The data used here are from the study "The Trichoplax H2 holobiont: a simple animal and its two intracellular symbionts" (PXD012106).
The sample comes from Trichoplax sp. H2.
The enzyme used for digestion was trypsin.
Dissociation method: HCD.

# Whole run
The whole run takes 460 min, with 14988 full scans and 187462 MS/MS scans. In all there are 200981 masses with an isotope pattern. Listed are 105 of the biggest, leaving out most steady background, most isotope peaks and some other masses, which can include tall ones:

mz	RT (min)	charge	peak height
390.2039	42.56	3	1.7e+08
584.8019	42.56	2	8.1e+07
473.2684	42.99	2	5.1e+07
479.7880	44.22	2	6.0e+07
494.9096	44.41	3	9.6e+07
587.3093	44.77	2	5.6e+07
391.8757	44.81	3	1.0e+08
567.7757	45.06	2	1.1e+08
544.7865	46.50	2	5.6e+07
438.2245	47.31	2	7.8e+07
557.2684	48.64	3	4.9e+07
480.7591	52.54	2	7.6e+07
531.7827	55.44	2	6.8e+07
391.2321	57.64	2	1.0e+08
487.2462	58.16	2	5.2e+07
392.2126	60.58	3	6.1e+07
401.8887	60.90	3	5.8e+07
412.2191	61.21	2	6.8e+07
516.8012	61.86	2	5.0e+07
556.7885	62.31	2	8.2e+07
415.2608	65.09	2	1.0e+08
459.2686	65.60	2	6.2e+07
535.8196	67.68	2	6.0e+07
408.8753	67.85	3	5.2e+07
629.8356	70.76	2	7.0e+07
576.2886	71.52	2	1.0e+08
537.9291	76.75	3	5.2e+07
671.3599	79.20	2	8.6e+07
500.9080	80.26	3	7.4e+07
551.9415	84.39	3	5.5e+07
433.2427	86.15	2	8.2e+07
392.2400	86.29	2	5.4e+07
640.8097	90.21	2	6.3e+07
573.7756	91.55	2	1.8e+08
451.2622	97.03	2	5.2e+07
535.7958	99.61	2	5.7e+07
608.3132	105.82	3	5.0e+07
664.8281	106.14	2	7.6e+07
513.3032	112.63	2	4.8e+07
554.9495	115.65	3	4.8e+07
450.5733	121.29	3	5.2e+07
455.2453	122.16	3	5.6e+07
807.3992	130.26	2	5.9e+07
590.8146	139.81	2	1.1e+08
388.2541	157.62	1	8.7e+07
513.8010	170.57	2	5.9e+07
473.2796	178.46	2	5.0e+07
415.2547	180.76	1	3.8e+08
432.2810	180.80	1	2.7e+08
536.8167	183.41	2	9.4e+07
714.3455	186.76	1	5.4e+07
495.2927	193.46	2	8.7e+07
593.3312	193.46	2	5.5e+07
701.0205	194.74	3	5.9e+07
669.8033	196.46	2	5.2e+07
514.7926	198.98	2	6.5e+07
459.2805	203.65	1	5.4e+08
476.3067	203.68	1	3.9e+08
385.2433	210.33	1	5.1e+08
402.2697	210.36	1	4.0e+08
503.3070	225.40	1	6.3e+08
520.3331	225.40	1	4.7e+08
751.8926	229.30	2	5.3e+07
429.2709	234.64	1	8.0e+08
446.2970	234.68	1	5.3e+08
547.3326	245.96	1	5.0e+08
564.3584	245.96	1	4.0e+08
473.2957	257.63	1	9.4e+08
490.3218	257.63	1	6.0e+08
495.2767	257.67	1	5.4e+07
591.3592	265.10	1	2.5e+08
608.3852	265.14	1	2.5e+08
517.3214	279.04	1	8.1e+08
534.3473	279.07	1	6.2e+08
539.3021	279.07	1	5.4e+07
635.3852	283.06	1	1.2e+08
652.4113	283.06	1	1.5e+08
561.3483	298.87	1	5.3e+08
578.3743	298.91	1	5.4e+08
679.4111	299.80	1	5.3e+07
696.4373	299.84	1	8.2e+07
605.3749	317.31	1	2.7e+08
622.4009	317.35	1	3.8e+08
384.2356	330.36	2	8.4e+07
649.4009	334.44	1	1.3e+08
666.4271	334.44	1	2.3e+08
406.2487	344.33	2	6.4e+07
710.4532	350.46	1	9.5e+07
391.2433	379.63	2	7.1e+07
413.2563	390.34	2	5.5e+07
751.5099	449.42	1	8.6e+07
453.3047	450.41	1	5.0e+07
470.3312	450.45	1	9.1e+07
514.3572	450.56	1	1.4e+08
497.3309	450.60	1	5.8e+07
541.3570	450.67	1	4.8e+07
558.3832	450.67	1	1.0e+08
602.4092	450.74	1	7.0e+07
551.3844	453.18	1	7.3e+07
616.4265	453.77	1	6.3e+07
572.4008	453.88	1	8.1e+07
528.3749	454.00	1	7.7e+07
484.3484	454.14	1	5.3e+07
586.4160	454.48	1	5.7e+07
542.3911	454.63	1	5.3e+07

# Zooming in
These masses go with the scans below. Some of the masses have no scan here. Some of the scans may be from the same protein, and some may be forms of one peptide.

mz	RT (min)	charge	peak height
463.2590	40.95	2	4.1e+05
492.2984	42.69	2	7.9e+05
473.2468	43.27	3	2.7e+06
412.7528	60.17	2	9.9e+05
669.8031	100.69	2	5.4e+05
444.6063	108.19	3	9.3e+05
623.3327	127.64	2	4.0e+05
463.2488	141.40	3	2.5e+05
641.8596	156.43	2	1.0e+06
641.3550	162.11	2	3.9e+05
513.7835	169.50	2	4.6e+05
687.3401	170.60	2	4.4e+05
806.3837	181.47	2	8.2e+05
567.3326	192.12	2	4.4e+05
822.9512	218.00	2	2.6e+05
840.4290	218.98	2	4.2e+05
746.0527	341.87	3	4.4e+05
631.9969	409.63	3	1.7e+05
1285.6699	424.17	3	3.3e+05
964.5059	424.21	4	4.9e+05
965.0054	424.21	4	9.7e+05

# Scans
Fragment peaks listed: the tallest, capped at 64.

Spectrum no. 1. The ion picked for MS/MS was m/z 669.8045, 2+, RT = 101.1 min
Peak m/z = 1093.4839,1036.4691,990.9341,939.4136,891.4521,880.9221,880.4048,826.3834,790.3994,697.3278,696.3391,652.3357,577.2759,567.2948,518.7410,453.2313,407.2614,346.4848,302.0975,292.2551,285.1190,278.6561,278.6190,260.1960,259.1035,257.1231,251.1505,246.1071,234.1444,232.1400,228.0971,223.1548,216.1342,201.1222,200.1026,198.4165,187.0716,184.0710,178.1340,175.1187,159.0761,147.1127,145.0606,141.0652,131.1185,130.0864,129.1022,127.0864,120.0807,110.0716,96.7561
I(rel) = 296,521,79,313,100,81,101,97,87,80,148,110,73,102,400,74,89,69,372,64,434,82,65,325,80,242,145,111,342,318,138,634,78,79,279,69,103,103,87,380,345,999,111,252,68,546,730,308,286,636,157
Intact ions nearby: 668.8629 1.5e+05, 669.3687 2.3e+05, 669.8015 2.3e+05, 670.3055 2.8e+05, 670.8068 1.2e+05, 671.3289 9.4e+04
Explained peaks: imm F = 120.0807, y1-H2O = 129.1022, y1-NH3 = 130.0864, int. GT-H2O = 141.0652, b2 = 145.0606, y1 = 147.1127, int. GT = 159.0761, b3-H2O = 228.0971, b3 = 246.1071, y2 = 260.1960, b4-H2O = 285.1190, y3 = 407.2614, y8^2 = 518.7410, y4 = 567.2948, y5 = 696.3391, y7 = 939.4136, y8 = 1036.4691, y9 = 1093.4839
Hits:
- SGTGPNEEC(cam)FIK (99%)
From: PDZ domain-containing protein (TRIADDRAFT_54719, B3RST2, Trichoplax adhaerens)

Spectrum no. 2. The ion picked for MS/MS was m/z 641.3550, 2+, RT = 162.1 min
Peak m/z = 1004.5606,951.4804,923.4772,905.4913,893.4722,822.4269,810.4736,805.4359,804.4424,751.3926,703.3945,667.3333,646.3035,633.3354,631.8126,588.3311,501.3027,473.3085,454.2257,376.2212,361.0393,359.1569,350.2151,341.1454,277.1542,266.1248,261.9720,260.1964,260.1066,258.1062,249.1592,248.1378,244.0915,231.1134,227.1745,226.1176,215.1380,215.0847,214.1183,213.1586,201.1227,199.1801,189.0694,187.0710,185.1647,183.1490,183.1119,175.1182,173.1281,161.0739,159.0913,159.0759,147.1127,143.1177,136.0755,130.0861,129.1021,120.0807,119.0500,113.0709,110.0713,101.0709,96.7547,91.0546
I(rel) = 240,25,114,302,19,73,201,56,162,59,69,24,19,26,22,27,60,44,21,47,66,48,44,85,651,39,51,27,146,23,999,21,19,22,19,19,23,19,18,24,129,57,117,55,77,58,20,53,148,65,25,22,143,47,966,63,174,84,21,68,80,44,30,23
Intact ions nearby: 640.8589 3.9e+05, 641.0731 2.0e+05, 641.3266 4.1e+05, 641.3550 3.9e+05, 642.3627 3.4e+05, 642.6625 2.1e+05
Explained peaks: y1-H2O = 129.1021, y1-NH3 = 130.0861, y1 = 147.1127, a2 = 159.0759, b2 = 187.0710, y2-NH3 = 201.1227, b3 = 258.1062, b4-H2O = 341.1454, b4 = 359.1569, b5-H2O = 454.2257, y8 = 810.4736, b10 = 951.4804
Hits:
- DAATLPPGEVIAK (85%)
From: Calcium-transporting ATPase (TRIADDRAFT_19369, B3RJE6, Trichoplax adhaerens)
Likely also present: YLVTTTENVLK/2 at m/z 640.86, with y2 = 260.1964, b2 = 277.1542, b3 = 376.2212, y4 = 473.3085, y6 = 703.3945, y7 = 804.4424, y8 = 905.4913, y9 = 1004.5606

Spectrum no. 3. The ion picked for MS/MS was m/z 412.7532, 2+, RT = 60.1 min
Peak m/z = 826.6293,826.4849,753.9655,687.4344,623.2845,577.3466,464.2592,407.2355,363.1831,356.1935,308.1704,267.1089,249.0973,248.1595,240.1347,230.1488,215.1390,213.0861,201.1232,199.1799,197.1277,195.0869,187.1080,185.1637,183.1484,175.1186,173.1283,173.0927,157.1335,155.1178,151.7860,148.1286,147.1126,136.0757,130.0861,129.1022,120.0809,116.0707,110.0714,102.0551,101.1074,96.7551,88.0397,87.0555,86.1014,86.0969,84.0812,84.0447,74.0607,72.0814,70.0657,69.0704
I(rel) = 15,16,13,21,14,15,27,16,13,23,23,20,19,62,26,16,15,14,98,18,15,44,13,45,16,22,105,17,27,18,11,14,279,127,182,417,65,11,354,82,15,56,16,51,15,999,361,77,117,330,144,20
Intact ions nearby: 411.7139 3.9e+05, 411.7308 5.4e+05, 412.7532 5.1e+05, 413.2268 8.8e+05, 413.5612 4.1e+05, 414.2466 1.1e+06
Explained peaks: imm V = 72.0814, imm T = 74.0607, imm K-NH3 = 84.0812, imm L/I = 86.0969, imm K = 101.1074, imm H = 110.0714, y1-H2O = 129.1022, y1-NH3 = 130.0861, y1 = 147.1126, b2 = 195.0869, int. LT-H2O = 197.1277, y4-NH3^2 = 201.1232, int. LT = 215.1390, y2-H2O = 230.1488, y2 = 248.1595, b3 = 308.1704, b4 = 407.2355, b5 = 464.2592, b6 = 577.3466, y7 = 687.4344
Hits:
- HGLVGLTK (99%)
From: 3-oxoacyl-[acyl-carrier-protein] reductase (TRIADDRAFT_28580, B3S461, Trichoplax adhaerens)

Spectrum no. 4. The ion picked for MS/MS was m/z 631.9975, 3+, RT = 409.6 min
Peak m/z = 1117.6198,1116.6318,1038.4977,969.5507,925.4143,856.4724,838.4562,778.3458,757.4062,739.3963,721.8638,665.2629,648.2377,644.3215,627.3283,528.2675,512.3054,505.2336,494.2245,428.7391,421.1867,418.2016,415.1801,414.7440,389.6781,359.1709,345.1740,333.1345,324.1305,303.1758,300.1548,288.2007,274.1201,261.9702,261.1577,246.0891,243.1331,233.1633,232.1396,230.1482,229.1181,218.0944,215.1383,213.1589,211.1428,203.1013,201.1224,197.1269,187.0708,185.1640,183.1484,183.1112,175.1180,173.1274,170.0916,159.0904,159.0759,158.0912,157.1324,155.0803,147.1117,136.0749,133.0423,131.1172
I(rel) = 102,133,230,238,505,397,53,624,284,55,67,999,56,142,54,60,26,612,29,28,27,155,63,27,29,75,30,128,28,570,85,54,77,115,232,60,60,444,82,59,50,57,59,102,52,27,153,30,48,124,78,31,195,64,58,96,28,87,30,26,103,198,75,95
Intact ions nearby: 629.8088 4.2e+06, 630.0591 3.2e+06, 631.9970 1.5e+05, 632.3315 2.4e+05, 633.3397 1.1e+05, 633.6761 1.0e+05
Explained peaks: imm C(cam) = 133.0423, y1-NH3 = 158.0912, int. GE-CO = 159.0759, y1 = 175.1180, int. LV-CO = 185.1640, int. GE = 187.0708, int. DL-CO = 201.1224, int. LV = 213.1589, int. EL-CO = 215.1383, int. DL = 229.1181, b2 = 230.1482, y2 = 232.1396, int. LF-CO = 233.1633, int. EL = 243.1331, int. LF = 261.1577, int. LC(cam) = 274.1201, int. LGE = 300.1548, y3 = 303.1758, y6-H2O^2 = 324.1305, y6^2 = 333.1345, b3 = 345.1740, y7^2 = 389.6781, int. DLGE = 415.1801, y4 = 418.2016, int. FLC(cam) = 421.1867, b8^2 = 428.7391, y5 = 505.2336, b6 = 644.3215, y6-NH3 = 648.2377, y6 = 665.2629, b7-H2O = 739.3963, b7 = 757.4062, y7 = 778.3458, b8-H2O = 838.4562, b8 = 856.4724, y8 = 925.4143, b9 = 969.5507, y9 = 1038.4977, b10 = 1116.6318
Hits:
- TKDLGELVLFLC(cam)SDAGR (99%)
From: 3-oxoacyl-[acyl-carrier-protein] reductase (TRIADDRAFT_28580, B3S461, Trichoplax adhaerens)

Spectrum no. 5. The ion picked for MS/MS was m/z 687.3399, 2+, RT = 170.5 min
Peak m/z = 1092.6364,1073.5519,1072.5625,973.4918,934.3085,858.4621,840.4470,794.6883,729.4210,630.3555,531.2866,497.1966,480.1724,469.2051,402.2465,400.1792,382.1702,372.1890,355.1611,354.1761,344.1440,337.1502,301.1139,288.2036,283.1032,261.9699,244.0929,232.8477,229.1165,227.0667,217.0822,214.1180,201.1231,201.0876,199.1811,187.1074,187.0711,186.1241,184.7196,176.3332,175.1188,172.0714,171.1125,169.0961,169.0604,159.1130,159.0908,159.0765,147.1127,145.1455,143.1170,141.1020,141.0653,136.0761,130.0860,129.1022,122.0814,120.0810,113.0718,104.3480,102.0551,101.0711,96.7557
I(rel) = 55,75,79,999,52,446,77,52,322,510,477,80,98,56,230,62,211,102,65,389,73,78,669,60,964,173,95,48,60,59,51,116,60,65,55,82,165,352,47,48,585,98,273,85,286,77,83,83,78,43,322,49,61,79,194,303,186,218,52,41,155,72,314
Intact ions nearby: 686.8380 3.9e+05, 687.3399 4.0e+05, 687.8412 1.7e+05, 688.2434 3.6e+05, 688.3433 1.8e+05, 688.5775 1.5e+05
Explained peaks: none made
Hits: no peptide assigned
A peptide near this m/z would explain some peaks: EGNVDEVVENLR/2 at m/z 686.84, with y1 = 175.1188, b2 = 187.0711, y2 = 288.2036, b3 = 301.1139, y3 = 402.2465, y4 = 531.2866, y5 = 630.3555, y6 = 729.4210, y7 = 858.4621, y8 = 973.4918, y9 = 1072.5625

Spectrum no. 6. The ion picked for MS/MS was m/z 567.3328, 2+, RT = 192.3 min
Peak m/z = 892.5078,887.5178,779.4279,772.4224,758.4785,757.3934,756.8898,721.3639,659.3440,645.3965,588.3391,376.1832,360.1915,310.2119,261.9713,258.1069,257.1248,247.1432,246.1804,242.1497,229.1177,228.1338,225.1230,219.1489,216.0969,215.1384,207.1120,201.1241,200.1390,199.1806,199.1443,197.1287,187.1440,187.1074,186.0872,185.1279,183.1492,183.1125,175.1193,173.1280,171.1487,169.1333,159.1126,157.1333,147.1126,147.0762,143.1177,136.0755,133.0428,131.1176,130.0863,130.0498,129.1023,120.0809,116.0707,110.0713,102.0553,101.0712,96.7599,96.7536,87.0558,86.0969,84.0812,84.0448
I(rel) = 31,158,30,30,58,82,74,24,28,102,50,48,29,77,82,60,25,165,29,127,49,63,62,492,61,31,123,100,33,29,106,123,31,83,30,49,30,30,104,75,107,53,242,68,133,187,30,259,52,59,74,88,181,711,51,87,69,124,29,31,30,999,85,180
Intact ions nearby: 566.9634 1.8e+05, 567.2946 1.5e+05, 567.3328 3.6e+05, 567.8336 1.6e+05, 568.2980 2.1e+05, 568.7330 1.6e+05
Explained peaks: imm E-H2O = 84.0448, imm K-NH3 = 84.0812, imm L/I = 86.0969, imm Q = 101.0712, imm E = 102.0553, imm F = 120.0809, y1-H2O = 129.1023, y1-NH3 = 130.0863, y1 = 147.1126, int. AL-CO = 157.1333, int. LS-CO = 173.1280, int. LS-H2O = 183.1125, int. AL = 185.1279, int. LS = 201.1241, int. SQ = 216.0969, a2 = 219.1489, int. VE = 229.1177, y2 = 246.1804, b2 = 247.1432, b3 = 376.1832, y6 = 645.3965, b7-H2O = 757.3934, y7 = 758.4785, y8 = 887.5178
Hits:
- FVELSQALVK (99%)
From: Neutral ceramidase (TRIADDRAFT_29967, B3S6S5, Trichoplax adhaerens)

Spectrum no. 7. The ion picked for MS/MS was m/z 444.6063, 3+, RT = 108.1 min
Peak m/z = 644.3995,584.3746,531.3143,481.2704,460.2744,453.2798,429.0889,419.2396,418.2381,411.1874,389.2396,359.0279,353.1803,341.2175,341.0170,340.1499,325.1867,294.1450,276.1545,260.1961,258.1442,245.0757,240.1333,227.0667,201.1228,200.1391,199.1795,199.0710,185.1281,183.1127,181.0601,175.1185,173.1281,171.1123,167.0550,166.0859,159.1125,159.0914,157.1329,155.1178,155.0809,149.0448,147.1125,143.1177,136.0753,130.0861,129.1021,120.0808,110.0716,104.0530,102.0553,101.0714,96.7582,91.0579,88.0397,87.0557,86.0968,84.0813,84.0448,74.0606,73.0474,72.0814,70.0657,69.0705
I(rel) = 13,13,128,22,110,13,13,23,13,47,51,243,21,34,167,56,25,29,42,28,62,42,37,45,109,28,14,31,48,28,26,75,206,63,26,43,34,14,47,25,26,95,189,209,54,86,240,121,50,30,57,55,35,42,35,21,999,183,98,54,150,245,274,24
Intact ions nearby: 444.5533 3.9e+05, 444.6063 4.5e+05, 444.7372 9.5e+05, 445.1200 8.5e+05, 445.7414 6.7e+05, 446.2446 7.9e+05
Explained peaks: imm P = 70.0657, imm V = 72.0814, y1^2 = 74.0606, imm K-NH3 = 84.0813, imm L/I = 86.0968, imm N = 87.0557, y1-H2O = 129.1021, y1-NH3 = 130.0861, a2 = 143.1177, y1 = 147.1125, int. PG = 155.0809, b2 = 171.1123, y2 = 260.1961, int. PNL = 325.1867, y6^2 = 341.2175, int. PGPT = 353.1803, b5 = 453.2798, y5 = 584.3746
Hits:
- AVKPGPTPPNLLK (98%)
From: Neutral ceramidase (TRIADDRAFT_29967, B3S6S5, Trichoplax adhaerens)

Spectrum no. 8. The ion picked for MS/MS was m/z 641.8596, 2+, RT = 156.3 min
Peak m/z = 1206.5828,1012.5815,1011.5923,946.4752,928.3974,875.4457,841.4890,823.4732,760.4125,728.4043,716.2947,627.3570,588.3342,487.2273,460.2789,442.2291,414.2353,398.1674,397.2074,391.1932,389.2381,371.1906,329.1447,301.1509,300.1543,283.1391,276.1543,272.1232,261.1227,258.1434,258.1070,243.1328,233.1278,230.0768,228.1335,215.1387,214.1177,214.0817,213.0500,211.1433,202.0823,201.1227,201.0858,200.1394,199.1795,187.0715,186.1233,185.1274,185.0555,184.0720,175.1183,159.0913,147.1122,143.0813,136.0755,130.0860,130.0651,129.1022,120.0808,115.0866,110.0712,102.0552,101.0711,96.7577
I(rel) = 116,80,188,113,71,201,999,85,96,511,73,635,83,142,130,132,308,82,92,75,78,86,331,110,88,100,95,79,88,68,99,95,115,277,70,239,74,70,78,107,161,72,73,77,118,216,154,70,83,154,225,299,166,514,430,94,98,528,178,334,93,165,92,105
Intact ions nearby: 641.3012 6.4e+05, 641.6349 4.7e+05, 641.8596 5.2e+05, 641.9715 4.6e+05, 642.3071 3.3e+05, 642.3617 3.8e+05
Explained peaks: imm Q = 101.0711, imm E = 102.0552, a2 = 115.0866, b2 = 143.0813, y1 = 175.1183, int. AEG = 258.1070, b3 = 272.1232, int. EGI = 300.1543, a4 = 301.1509, b4 = 329.1447, int. AEGI = 371.1906, a5 = 414.2353, b5 = 442.2291, y5 = 627.3570, y6 = 728.4043, y7-H2O = 823.4732, y7 = 841.4890, y9 = 1011.5923
Hits:
- AAEGILTPQLNR (99%)
From: PDZ domain-containing protein (TRIADDRAFT_54719, B3RST2, Trichoplax adhaerens)
Likely also present: NDDGKWPYADTAQAIEK/3 at m/z 641.30, with y1 = 147.1122, b2 = 230.0768, y2 = 276.1543, y3 = 389.2381, y4 = 460.2789, y5 = 588.3342, b6 = 716.2947, y8 = 875.4457

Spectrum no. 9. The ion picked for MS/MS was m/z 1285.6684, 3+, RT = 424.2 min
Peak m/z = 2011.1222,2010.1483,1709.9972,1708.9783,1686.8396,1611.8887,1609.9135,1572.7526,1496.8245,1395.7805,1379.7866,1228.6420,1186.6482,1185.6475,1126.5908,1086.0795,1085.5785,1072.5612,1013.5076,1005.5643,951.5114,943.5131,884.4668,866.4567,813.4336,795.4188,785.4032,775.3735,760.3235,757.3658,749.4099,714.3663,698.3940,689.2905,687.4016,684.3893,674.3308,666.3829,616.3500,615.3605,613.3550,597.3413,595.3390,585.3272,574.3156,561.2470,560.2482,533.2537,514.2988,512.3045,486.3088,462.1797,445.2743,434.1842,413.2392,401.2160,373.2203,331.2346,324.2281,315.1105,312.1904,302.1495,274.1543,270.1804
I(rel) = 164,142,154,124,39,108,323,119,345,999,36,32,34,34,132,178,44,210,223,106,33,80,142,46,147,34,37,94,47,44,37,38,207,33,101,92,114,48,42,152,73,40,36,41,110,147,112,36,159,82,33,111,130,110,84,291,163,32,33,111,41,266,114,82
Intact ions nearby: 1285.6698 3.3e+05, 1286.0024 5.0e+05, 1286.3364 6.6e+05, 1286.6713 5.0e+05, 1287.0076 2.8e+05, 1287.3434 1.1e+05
Explained peaks: b3 = 270.1804, int. PGF = 302.1495, int. LTP = 312.1904, int. C(cam)PG = 315.1105, int. PLI = 324.2281, y3 = 331.2346, int. PGFV = 401.2160, int. VALE = 413.2392, y4 = 445.2743, int. C(cam)PGF = 462.1797, b5 = 512.3045, int. PGFVL = 514.2988, y5 = 574.3156, b6-H2O = 595.3390, b6 = 613.3550, b7-H2O = 666.3829, b7 = 684.3893, y6 = 687.4016, y12^2 = 698.3940, b8-H2O = 795.4188, b8 = 813.4336, b9-H2O = 866.4567, b9 = 884.4668, y8 = 943.5131, y18^2 = 1005.5643, b10 = 1013.5076, y9 = 1072.5612, y19^2 = 1085.5785, b11 = 1126.5908, y10 = 1185.6475, y10 M+1 = 1186.6482, y12 = 1395.7805, y13 = 1496.8245, b15 = 1572.7526, y14 = 1609.9135, y15 = 1708.9783
Hits:
- VVALETAEAEITC(cam)NAIC(cam)PGFVLTPLIEQQIENIAK (99%)
From: 3-oxoacyl-[acyl-carrier-protein] reductase (TRIADDRAFT_28580, B3S461, Trichoplax adhaerens)

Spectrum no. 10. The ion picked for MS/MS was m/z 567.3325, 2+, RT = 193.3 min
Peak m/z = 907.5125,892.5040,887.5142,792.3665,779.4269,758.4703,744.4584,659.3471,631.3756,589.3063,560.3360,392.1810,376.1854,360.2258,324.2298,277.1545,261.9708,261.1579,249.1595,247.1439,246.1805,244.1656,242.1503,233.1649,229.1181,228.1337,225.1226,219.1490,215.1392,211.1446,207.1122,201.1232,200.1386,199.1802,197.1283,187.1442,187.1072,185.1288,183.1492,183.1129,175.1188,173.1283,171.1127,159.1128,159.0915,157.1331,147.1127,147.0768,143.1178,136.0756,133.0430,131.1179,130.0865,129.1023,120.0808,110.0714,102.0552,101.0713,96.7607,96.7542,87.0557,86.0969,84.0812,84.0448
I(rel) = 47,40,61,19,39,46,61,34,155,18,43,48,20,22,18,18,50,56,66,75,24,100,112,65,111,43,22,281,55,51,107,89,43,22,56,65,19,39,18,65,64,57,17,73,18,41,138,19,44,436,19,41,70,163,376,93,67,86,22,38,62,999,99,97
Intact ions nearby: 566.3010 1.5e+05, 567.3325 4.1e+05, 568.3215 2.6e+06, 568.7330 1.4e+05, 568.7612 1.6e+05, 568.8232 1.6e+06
The same precursor as scan 6. Recurring here: that scan's b2, b3, y1, y2, y7 and y8.
Explained peaks: imm E-H2O = 84.0448, imm K-NH3 = 84.0812, imm L/I = 86.0969, imm Q = 101.0713, imm E = 102.0552, imm F = 120.0808, y1-H2O = 129.1023, y1-NH3 = 130.0865, y1 = 147.1127, a2 = 219.1490, y2 = 246.1805, b2 = 247.1439, b3 = 376.1854, y7 = 758.4703, y8 = 887.5142
Hits:
- FVELSQALVK (90%)
From: Neutral ceramidase (TRIADDRAFT_29967, B3S6S5, Trichoplax adhaerens)
Likely also present: LDYIASLNVK/2 at m/z 568.32, with b2 = 229.1181, y3 = 360.2258, b3 = 392.1810, y5 = 560.3360, y6 = 631.3756, y7 = 744.4584

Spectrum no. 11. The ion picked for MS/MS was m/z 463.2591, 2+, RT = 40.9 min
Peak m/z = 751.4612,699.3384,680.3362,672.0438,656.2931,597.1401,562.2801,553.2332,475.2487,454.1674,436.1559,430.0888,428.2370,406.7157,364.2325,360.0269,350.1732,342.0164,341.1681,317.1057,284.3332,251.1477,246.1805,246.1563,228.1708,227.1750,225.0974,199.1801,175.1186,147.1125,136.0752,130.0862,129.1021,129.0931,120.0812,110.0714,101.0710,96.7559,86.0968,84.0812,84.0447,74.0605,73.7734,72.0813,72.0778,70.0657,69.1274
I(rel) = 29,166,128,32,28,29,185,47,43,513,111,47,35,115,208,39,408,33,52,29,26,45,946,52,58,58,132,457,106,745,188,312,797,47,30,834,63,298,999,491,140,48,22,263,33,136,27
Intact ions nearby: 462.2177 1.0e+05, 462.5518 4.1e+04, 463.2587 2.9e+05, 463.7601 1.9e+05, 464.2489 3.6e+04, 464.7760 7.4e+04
Explained peaks: imm V = 72.0813, imm K-NH3 = 84.0812, imm L/I = 86.0968, imm H = 110.0714, y1-H2O = 129.1021, y1-NH3 = 130.0862, y1 = 147.1125, a2 = 199.1801, int. HS = 225.0974, b2 = 227.1750, y2-H2O = 228.1708, y2 = 246.1805, int. LH = 251.1477, int. SND = 317.1057, y6-H2O^2 = 341.1681, y6^2 = 350.1732, b3 = 364.2325, y7^2 = 406.7157, int. HSND = 454.1674, y4 = 475.2487, y5 = 562.2801, b6 = 680.3362, y6 = 699.3384
Hits:
- LLHSNDVK (99%)
From: PDZ domain-containing protein (TRIADDRAFT_54719, B3RST2, Trichoplax adhaerens)

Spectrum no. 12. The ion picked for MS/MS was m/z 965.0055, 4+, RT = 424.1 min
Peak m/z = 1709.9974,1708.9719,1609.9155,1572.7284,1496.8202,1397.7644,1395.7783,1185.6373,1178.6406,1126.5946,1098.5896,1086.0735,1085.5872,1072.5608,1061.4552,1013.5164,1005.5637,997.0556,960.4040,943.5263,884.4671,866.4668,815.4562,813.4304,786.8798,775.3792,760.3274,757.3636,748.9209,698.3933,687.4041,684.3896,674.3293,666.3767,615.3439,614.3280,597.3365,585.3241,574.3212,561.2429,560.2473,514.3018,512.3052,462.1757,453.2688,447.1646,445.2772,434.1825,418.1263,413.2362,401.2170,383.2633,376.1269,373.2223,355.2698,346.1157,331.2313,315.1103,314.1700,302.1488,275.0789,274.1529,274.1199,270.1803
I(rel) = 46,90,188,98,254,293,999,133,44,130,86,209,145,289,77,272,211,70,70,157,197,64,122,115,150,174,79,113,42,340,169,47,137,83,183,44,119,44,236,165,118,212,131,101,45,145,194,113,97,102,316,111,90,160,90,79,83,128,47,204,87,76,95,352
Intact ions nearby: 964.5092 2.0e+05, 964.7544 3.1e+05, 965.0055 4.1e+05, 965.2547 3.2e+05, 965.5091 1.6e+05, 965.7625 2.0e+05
Explained peaks: b3 = 270.1803, int. IC(cam) = 274.1199, int. C(cam)N = 275.0789, int. PGF = 302.1488, int. ALE = 314.1700, int. C(cam)PG = 315.1103, y3 = 331.2313, int. C(cam)NA = 346.1157, a4 = 355.2698, int. TC(cam)N = 376.1269, b4 = 383.2633, int. PGFV = 401.2170, int. VALE = 413.2362, y4 = 445.2772, int. TC(cam)NA = 447.1646, int. PLIE = 453.2688, int. C(cam)PGF = 462.1757, b5 = 512.3052, int. PGFVL = 514.3018, y5 = 574.3212, int. PGFVLT = 615.3439, b7-H2O = 666.3767, b7 = 684.3896, y6 = 687.4041, y12^2 = 698.3933, y13^2 = 748.9209, b8 = 813.4304, y7 = 815.4562, b9-H2O = 866.4668, b9 = 884.4671, y8 = 943.5263, y18-NH3^2 = 997.0556, y18^2 = 1005.5637, b10 = 1013.5164, y9 = 1072.5608, y19^2 = 1085.5872, b11 = 1126.5946, y10 = 1185.6373, y12 = 1395.7783, y13 = 1496.8202, b15 = 1572.7284, y14 = 1609.9155, y15 = 1708.9719
Hits:
- VVALETAEAEITC(cam)NAIC(cam)PGFVLTPLIEQQIENIAK at M+2 (99%)
From: 3-oxoacyl-[acyl-carrier-protein] reductase (TRIADDRAFT_28580, B3S461, Trichoplax adhaerens)

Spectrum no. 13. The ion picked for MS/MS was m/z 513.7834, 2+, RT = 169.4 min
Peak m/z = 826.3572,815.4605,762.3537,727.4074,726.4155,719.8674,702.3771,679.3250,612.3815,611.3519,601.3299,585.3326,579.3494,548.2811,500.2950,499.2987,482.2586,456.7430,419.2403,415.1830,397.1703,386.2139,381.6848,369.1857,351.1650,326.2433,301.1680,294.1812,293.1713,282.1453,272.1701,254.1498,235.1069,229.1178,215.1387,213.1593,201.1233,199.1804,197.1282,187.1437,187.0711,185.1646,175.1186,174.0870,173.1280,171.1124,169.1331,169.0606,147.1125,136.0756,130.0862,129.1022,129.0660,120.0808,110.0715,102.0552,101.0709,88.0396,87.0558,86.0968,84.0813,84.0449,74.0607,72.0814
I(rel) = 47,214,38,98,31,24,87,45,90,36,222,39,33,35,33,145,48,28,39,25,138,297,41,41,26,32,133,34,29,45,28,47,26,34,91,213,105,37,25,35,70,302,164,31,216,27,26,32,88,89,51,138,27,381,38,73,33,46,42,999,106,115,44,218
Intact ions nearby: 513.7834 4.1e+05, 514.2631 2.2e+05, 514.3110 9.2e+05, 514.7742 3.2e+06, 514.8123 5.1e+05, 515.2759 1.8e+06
Explained peaks: imm E-H2O = 84.0449, imm L/I = 86.0968, imm N = 87.0558, imm D = 88.0396, a1 = 102.0552, b2-H2O = 169.0606, y1 = 175.1186, b2 = 187.0711, b3-H2O = 282.1453, y3-NH3 = 369.1857, y3 = 386.2139, b4-H2O = 397.1703, b4 = 415.1830, y4 = 499.2987, y5 = 612.3815, y6 = 727.4074
Hits:
- EGLDIIPNR (99%)
From: Cation-dependent mannose-6-phosphate receptor (TRIADDRAFT_63796, B3RTA5, Trichoplax adhaerens)
Likely also present: LVITPLTDR/2 at m/z 514.31, with b2 = 213.1593, b3 = 326.2433, y5 = 601.3299, y6 = 702.3771, y7 = 815.4605

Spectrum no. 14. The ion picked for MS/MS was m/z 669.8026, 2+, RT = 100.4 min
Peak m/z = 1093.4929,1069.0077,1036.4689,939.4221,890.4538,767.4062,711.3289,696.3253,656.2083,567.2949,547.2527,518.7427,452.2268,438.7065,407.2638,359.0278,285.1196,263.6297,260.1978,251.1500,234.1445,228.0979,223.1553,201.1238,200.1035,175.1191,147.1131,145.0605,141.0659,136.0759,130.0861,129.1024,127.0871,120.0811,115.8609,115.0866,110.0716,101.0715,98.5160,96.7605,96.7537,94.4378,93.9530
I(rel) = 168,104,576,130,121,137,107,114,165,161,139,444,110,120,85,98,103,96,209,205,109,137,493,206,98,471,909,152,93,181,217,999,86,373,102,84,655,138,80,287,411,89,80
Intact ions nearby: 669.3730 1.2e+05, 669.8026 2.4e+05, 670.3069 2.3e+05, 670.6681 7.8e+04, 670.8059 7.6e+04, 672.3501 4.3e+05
Same precursor as scan 1. Shared peaks include scan 1's y2, y3, y4, y5, y7, y8, y8^2 and y9.
Explained peaks: imm F = 120.0811, y1-H2O = 129.1024, y1-NH3 = 130.0861, b2 = 145.0605, y1 = 147.1131, b3-H2O = 228.0979, y2 = 260.1978, b4-H2O = 285.1196, y3 = 407.2638, y8^2 = 518.7427, y9^2 = 547.2527, y4 = 567.2949, y5 = 696.3253, y7 = 939.4221, y8 = 1036.4689, y9 = 1093.4929
Hits:
- SGTGPNEEC(cam)FIK (99%)
From: PDZ domain-containing protein (TRIADDRAFT_54719, B3RST2, Trichoplax adhaerens)

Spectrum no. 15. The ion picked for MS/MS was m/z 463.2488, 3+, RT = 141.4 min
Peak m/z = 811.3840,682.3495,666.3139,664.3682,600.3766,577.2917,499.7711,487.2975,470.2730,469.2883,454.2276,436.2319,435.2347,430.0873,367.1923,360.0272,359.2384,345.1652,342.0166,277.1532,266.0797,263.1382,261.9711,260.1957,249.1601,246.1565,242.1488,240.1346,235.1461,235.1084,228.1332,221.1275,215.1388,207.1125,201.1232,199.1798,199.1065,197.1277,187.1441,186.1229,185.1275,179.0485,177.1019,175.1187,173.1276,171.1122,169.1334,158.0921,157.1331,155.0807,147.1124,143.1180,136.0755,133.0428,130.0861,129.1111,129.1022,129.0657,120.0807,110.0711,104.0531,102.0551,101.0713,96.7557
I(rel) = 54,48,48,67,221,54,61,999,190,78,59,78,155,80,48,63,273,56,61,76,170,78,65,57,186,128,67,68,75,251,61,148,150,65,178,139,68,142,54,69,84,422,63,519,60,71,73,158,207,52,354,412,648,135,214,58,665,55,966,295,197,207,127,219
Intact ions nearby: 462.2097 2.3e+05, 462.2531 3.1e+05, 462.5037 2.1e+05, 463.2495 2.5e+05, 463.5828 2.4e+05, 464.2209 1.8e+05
Explained peaks: none made
Hits: no peptide assigned

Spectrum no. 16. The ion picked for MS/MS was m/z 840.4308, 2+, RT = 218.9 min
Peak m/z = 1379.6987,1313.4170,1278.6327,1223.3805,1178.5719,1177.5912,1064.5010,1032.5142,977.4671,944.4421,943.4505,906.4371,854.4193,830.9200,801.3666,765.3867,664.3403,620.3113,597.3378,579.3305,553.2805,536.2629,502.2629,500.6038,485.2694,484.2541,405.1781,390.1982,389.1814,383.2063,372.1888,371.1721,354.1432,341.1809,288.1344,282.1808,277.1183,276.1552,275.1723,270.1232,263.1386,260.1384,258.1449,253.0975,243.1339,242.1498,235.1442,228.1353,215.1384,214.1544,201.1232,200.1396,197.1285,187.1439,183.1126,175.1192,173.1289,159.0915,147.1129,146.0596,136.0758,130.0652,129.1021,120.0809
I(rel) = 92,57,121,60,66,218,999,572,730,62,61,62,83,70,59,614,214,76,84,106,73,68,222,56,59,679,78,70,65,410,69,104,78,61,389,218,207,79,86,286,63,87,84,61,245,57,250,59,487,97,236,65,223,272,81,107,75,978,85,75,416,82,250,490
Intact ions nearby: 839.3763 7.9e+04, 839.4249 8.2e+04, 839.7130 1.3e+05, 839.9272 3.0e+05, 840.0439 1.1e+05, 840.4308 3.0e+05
Explained peaks: imm Y = 136.0758, imm W = 159.0915, int. IS-CO = 173.1289, y1 = 175.1192, int. IS-H2O = 183.1126, a2 = 187.1439, b2-H2O = 197.1285, int. IS = 201.1232, b2 = 215.1384, int. TW-CO = 260.1384, int. TW-H2O = 270.1232, int. TW = 288.1344, int. TWT-H2O = 371.1721, b3-H2O = 383.2063, int. TWT = 389.1814, b4-H2O = 484.2541, b4 = 502.2629, b5-H2O = 597.3378, y6 = 664.3403, y7 = 765.3867, prec-H2O^2 = 830.9200, y9 = 977.4671, y10 = 1064.5010, y11 = 1177.5912, y12 = 1278.6327
Hits:
- ITWTISPDTPAGTYR at M+1 (99%)
From: Neutral ceramidase (TRIADDRAFT_29967, B3S6S5, Trichoplax adhaerens)

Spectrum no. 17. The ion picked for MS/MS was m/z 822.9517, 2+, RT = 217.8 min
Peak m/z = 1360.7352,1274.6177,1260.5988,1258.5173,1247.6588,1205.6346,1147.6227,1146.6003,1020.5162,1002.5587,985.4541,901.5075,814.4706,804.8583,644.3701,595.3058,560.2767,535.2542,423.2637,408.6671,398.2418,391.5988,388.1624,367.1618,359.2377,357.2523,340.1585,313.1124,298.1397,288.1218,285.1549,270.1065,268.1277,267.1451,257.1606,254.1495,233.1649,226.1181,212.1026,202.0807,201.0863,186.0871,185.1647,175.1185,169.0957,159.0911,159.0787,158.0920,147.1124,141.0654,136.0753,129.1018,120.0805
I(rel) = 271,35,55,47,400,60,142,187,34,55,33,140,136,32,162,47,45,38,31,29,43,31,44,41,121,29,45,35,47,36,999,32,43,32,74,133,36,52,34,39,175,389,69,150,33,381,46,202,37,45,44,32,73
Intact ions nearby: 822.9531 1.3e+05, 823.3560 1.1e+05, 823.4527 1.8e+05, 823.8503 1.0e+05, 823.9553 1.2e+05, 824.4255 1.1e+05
Explained peaks: a2 = 158.0920, y1 = 175.1185, b2 = 186.0871, a3 = 257.1606, b3-H2O = 267.1451, b3-NH3 = 268.1277, b3 = 285.1549, y3 = 359.2377, b4 = 398.2418, y6 = 644.3701, y8 = 814.4706, y9 = 901.5075, y10 = 1002.5587, y12 = 1146.6003, y13 = 1247.6588, y14 = 1360.7352
Hits:
- NAVITGSTSGIGLDIAR (99%)
From: 3-oxoacyl-[acyl-carrier-protein] reductase (TRIADDRAFT_28580, B3S461, Trichoplax adhaerens)

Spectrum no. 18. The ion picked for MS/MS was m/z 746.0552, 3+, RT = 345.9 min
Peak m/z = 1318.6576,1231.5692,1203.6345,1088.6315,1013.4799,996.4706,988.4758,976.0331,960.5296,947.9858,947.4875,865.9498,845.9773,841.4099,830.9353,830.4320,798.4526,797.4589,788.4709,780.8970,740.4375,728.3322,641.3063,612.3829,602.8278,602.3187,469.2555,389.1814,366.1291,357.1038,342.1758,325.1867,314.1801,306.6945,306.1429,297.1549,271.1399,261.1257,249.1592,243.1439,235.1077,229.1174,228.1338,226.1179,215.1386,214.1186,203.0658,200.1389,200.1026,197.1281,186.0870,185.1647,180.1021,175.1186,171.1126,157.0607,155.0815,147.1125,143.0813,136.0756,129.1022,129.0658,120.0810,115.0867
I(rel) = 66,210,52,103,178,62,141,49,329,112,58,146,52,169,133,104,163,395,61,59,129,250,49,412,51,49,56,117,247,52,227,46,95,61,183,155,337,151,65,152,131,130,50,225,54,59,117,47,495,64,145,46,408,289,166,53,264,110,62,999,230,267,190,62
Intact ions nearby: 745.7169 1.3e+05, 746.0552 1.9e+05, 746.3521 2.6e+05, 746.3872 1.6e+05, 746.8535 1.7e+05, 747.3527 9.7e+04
Explained peaks: none made
Hits: no peptide assigned

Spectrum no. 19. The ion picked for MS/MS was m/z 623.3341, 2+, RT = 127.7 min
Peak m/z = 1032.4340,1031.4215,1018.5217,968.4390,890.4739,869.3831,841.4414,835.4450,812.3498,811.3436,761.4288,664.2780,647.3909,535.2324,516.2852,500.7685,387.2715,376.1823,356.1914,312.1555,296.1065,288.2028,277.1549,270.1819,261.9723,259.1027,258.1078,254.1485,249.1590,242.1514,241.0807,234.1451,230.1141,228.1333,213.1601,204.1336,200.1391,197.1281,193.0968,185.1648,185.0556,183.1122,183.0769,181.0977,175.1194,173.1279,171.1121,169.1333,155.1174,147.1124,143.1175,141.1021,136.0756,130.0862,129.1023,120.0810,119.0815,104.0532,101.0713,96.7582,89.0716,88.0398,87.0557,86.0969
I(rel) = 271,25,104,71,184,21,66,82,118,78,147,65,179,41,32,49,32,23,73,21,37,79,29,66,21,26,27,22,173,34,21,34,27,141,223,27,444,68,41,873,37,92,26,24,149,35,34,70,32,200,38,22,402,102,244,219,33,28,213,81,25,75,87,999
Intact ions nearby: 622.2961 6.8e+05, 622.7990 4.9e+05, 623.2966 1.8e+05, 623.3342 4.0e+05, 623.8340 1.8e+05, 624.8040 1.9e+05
Explained peaks: imm L/I = 86.0969, a1 = 87.0557, imm Q = 101.0713, imm Y = 136.0756, y1 = 175.1194, a2 = 200.1391, b2 = 228.1333, int. QE-CO = 230.1141, int. LQ = 242.1514, int. QE = 258.1078, y2 = 288.2028, b3 = 356.1914, y3 = 387.2715, y8-H2O^2 = 500.7685, y5 = 647.3909, y6 = 761.4288, y7 = 890.4739, y8 = 1018.5217
Hits:
- NLQENPYVIR (99%)
From: CARD domain-containing protein (TRIADDRAFT_56066, B3RTW2, Trichoplax adhaerens)
Likely also present: VIGYFEGDESK/2 at m/z 622.29, with y1 = 147.1124, b2 = 213.1601, y2 = 234.1451, b3 = 270.1819, y5 = 535.2324, y6 = 664.2780, y7 = 811.3436

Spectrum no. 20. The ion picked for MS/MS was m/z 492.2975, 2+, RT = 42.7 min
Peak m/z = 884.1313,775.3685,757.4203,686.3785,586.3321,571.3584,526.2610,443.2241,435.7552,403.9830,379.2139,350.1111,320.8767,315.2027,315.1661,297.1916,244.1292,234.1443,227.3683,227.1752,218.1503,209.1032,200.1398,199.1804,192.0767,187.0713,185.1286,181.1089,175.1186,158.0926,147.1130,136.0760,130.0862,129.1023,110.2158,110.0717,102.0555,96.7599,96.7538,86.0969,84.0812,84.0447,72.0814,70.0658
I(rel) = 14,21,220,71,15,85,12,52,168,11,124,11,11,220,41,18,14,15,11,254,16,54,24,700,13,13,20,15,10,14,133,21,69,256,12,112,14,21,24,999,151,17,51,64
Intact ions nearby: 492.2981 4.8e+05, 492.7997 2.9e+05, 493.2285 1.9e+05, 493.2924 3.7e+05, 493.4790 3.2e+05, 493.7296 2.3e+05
Explained peaks: imm P = 70.0658, imm Q-NH3 = 84.0447, imm K-NH3 = 84.0812, imm L/I = 86.0969, y1-H2O = 129.1023, y1-NH3 = 130.0862, y1 = 147.1130, int. LA = 185.1286, int. AD = 187.0713, a2 = 199.1804, y2-H2O = 200.1398, y2 = 218.1503, b2 = 227.1752, int. DK = 244.1292, y3-H2O = 297.1916, int. ADK = 315.1661, y3 = 315.2027, y7^2 = 379.2139, y8^2 = 435.7552, int. ADKQ = 443.2241, y5 = 571.3584, y6 = 686.3785, y7 = 757.4203
Hits:
- LLADKQPAK (99%)
From: 3-oxoacyl-[acyl-carrier-protein] reductase (TRIADDRAFT_28580, B3S461, Trichoplax adhaerens)

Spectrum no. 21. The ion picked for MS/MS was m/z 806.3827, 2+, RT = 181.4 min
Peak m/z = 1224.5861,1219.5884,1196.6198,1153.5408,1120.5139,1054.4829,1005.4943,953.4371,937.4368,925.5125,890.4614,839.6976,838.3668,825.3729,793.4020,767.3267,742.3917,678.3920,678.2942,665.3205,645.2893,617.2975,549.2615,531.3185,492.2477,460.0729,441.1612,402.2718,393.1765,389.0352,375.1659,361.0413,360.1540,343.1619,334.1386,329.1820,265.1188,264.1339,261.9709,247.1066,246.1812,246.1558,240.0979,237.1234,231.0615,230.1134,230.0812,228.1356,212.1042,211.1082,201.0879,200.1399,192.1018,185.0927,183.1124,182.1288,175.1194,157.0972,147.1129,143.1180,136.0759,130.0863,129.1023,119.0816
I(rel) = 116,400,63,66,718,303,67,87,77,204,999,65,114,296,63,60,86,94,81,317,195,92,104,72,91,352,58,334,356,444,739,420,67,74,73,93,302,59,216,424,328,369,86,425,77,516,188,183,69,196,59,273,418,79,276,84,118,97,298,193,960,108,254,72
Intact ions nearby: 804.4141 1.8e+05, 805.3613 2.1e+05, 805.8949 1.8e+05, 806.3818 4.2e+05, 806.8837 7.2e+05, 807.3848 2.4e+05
Explained peaks: y1-H2O = 129.1023, y1-NH3 = 130.0863, imm Y = 136.0759, y1 = 147.1129, int. GV = 157.0972, int. QV-CO = 200.1399, int. TQ-H2O = 212.1042, int. QV = 228.1356, int. TQ = 230.1134, int. DD = 231.0615, a2 = 237.1234, y2 = 246.1812, b2-H2O = 247.1066, b2 = 265.1188, int. TQV = 329.1820, int. FEG = 334.1386, int. QVD = 343.1619, int. PDF = 360.1540, b3-H2O = 375.1659, b3 = 393.1765, y4 = 402.2718, b4 = 492.2477, y5 = 531.3185, int. PDFEGV = 645.2893, y12-H2O^2 = 665.3205, y6 = 678.3920, y7 = 793.4020, y8 = 890.4614, y9 = 1005.4943, y10 = 1120.5139, y11 = 1219.5884
Hits:
- YTQVDDPDFEGVVK (99%)
From: PDZ domain-containing protein (TRIADDRAFT_54719, B3RST2, Trichoplax adhaerens)

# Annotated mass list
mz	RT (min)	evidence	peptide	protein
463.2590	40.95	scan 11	LLHSNDVK	PDZ domain-containing protein (B3RST2)
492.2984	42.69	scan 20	LLADKQPAK	3-oxoacyl-[acyl-carrier-protein] reductase (B3S461)
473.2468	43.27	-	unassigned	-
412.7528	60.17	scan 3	HGLVGLTK	3-oxoacyl-[acyl-carrier-protein] reductase (B3S461)
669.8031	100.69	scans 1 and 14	SGTGPNEEC(cam)FIK	PDZ domain-containing protein (B3RST2)
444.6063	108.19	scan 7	AVKPGPTPPNLLK	Neutral ceramidase (B3S6S5)
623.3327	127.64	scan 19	NLQENPYVIR	CARD domain-containing protein (B3RTW2)
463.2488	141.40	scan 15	unassigned	-
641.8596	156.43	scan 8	AAEGILTPQLNR	PDZ domain-containing protein (B3RST2)
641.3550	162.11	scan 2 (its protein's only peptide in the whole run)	DAATLPPGEVIAK	Calcium-transporting ATPase (B3RJE6) (rests on one peptide)
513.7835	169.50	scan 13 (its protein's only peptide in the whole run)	EGLDIIPNR	Cation-dependent mannose-6-phosphate receptor (B3RTA5) (rests on one peptide)
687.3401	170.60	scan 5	unassigned	-
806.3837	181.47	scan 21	YTQVDDPDFEGVVK	PDZ domain-containing protein (B3RST2)
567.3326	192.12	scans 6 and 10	FVELSQALVK	Neutral ceramidase (B3S6S5)
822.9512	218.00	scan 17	NAVITGSTSGIGLDIAR	3-oxoacyl-[acyl-carrier-protein] reductase (B3S461)
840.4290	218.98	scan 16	ITWTISPDTPAGTYR at M+1	Neutral ceramidase (B3S6S5)
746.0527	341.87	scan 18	unassigned	-
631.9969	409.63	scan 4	TKDLGELVLFLC(cam)SDAGR	3-oxoacyl-[acyl-carrier-protein] reductase (B3S461)
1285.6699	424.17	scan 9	VVALETAEAEITC(cam)NAIC(cam)PGFVLTPLIEQQIENIAK	3-oxoacyl-[acyl-carrier-protein] reductase (B3S461)
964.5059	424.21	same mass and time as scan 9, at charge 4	VVALETAEAEITC(cam)NAIC(cam)PGFVLTPLIEQQIENIAK	3-oxoacyl-[acyl-carrier-protein] reductase (B3S461)
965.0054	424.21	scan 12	VVALETAEAEITC(cam)NAIC(cam)PGFVLTPLIEQQIENIAK at M+2	3-oxoacyl-[acyl-carrier-protein] reductase (B3S461)

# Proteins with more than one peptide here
- Scans 1, 8, 11, 14 and 21: 4 peptides of PDZ domain-containing protein (TRIADDRAFT_54719, B3RST2, Trichoplax adhaerens). These scans cover residues 233-244, 288-299, 648-661 and 719-726 of its 743 residues.
- Scans 3, 4, 9, 12, 17 and 20: 5 peptides of 3-oxoacyl-[acyl-carrier-protein] reductase (TRIADDRAFT_28580, B3S461, Trichoplax adhaerens). These scans cover residues 6-22, 159-201, 214-222 and 227-243 of its 259 residues.
- Scans 6, 7, 10 and 16: 3 peptides of Neutral ceramidase (TRIADDRAFT_29967, B3S6S5, Trichoplax adhaerens). These scans cover residues 577-586, 589-601 and 698-712 of its 741 residues.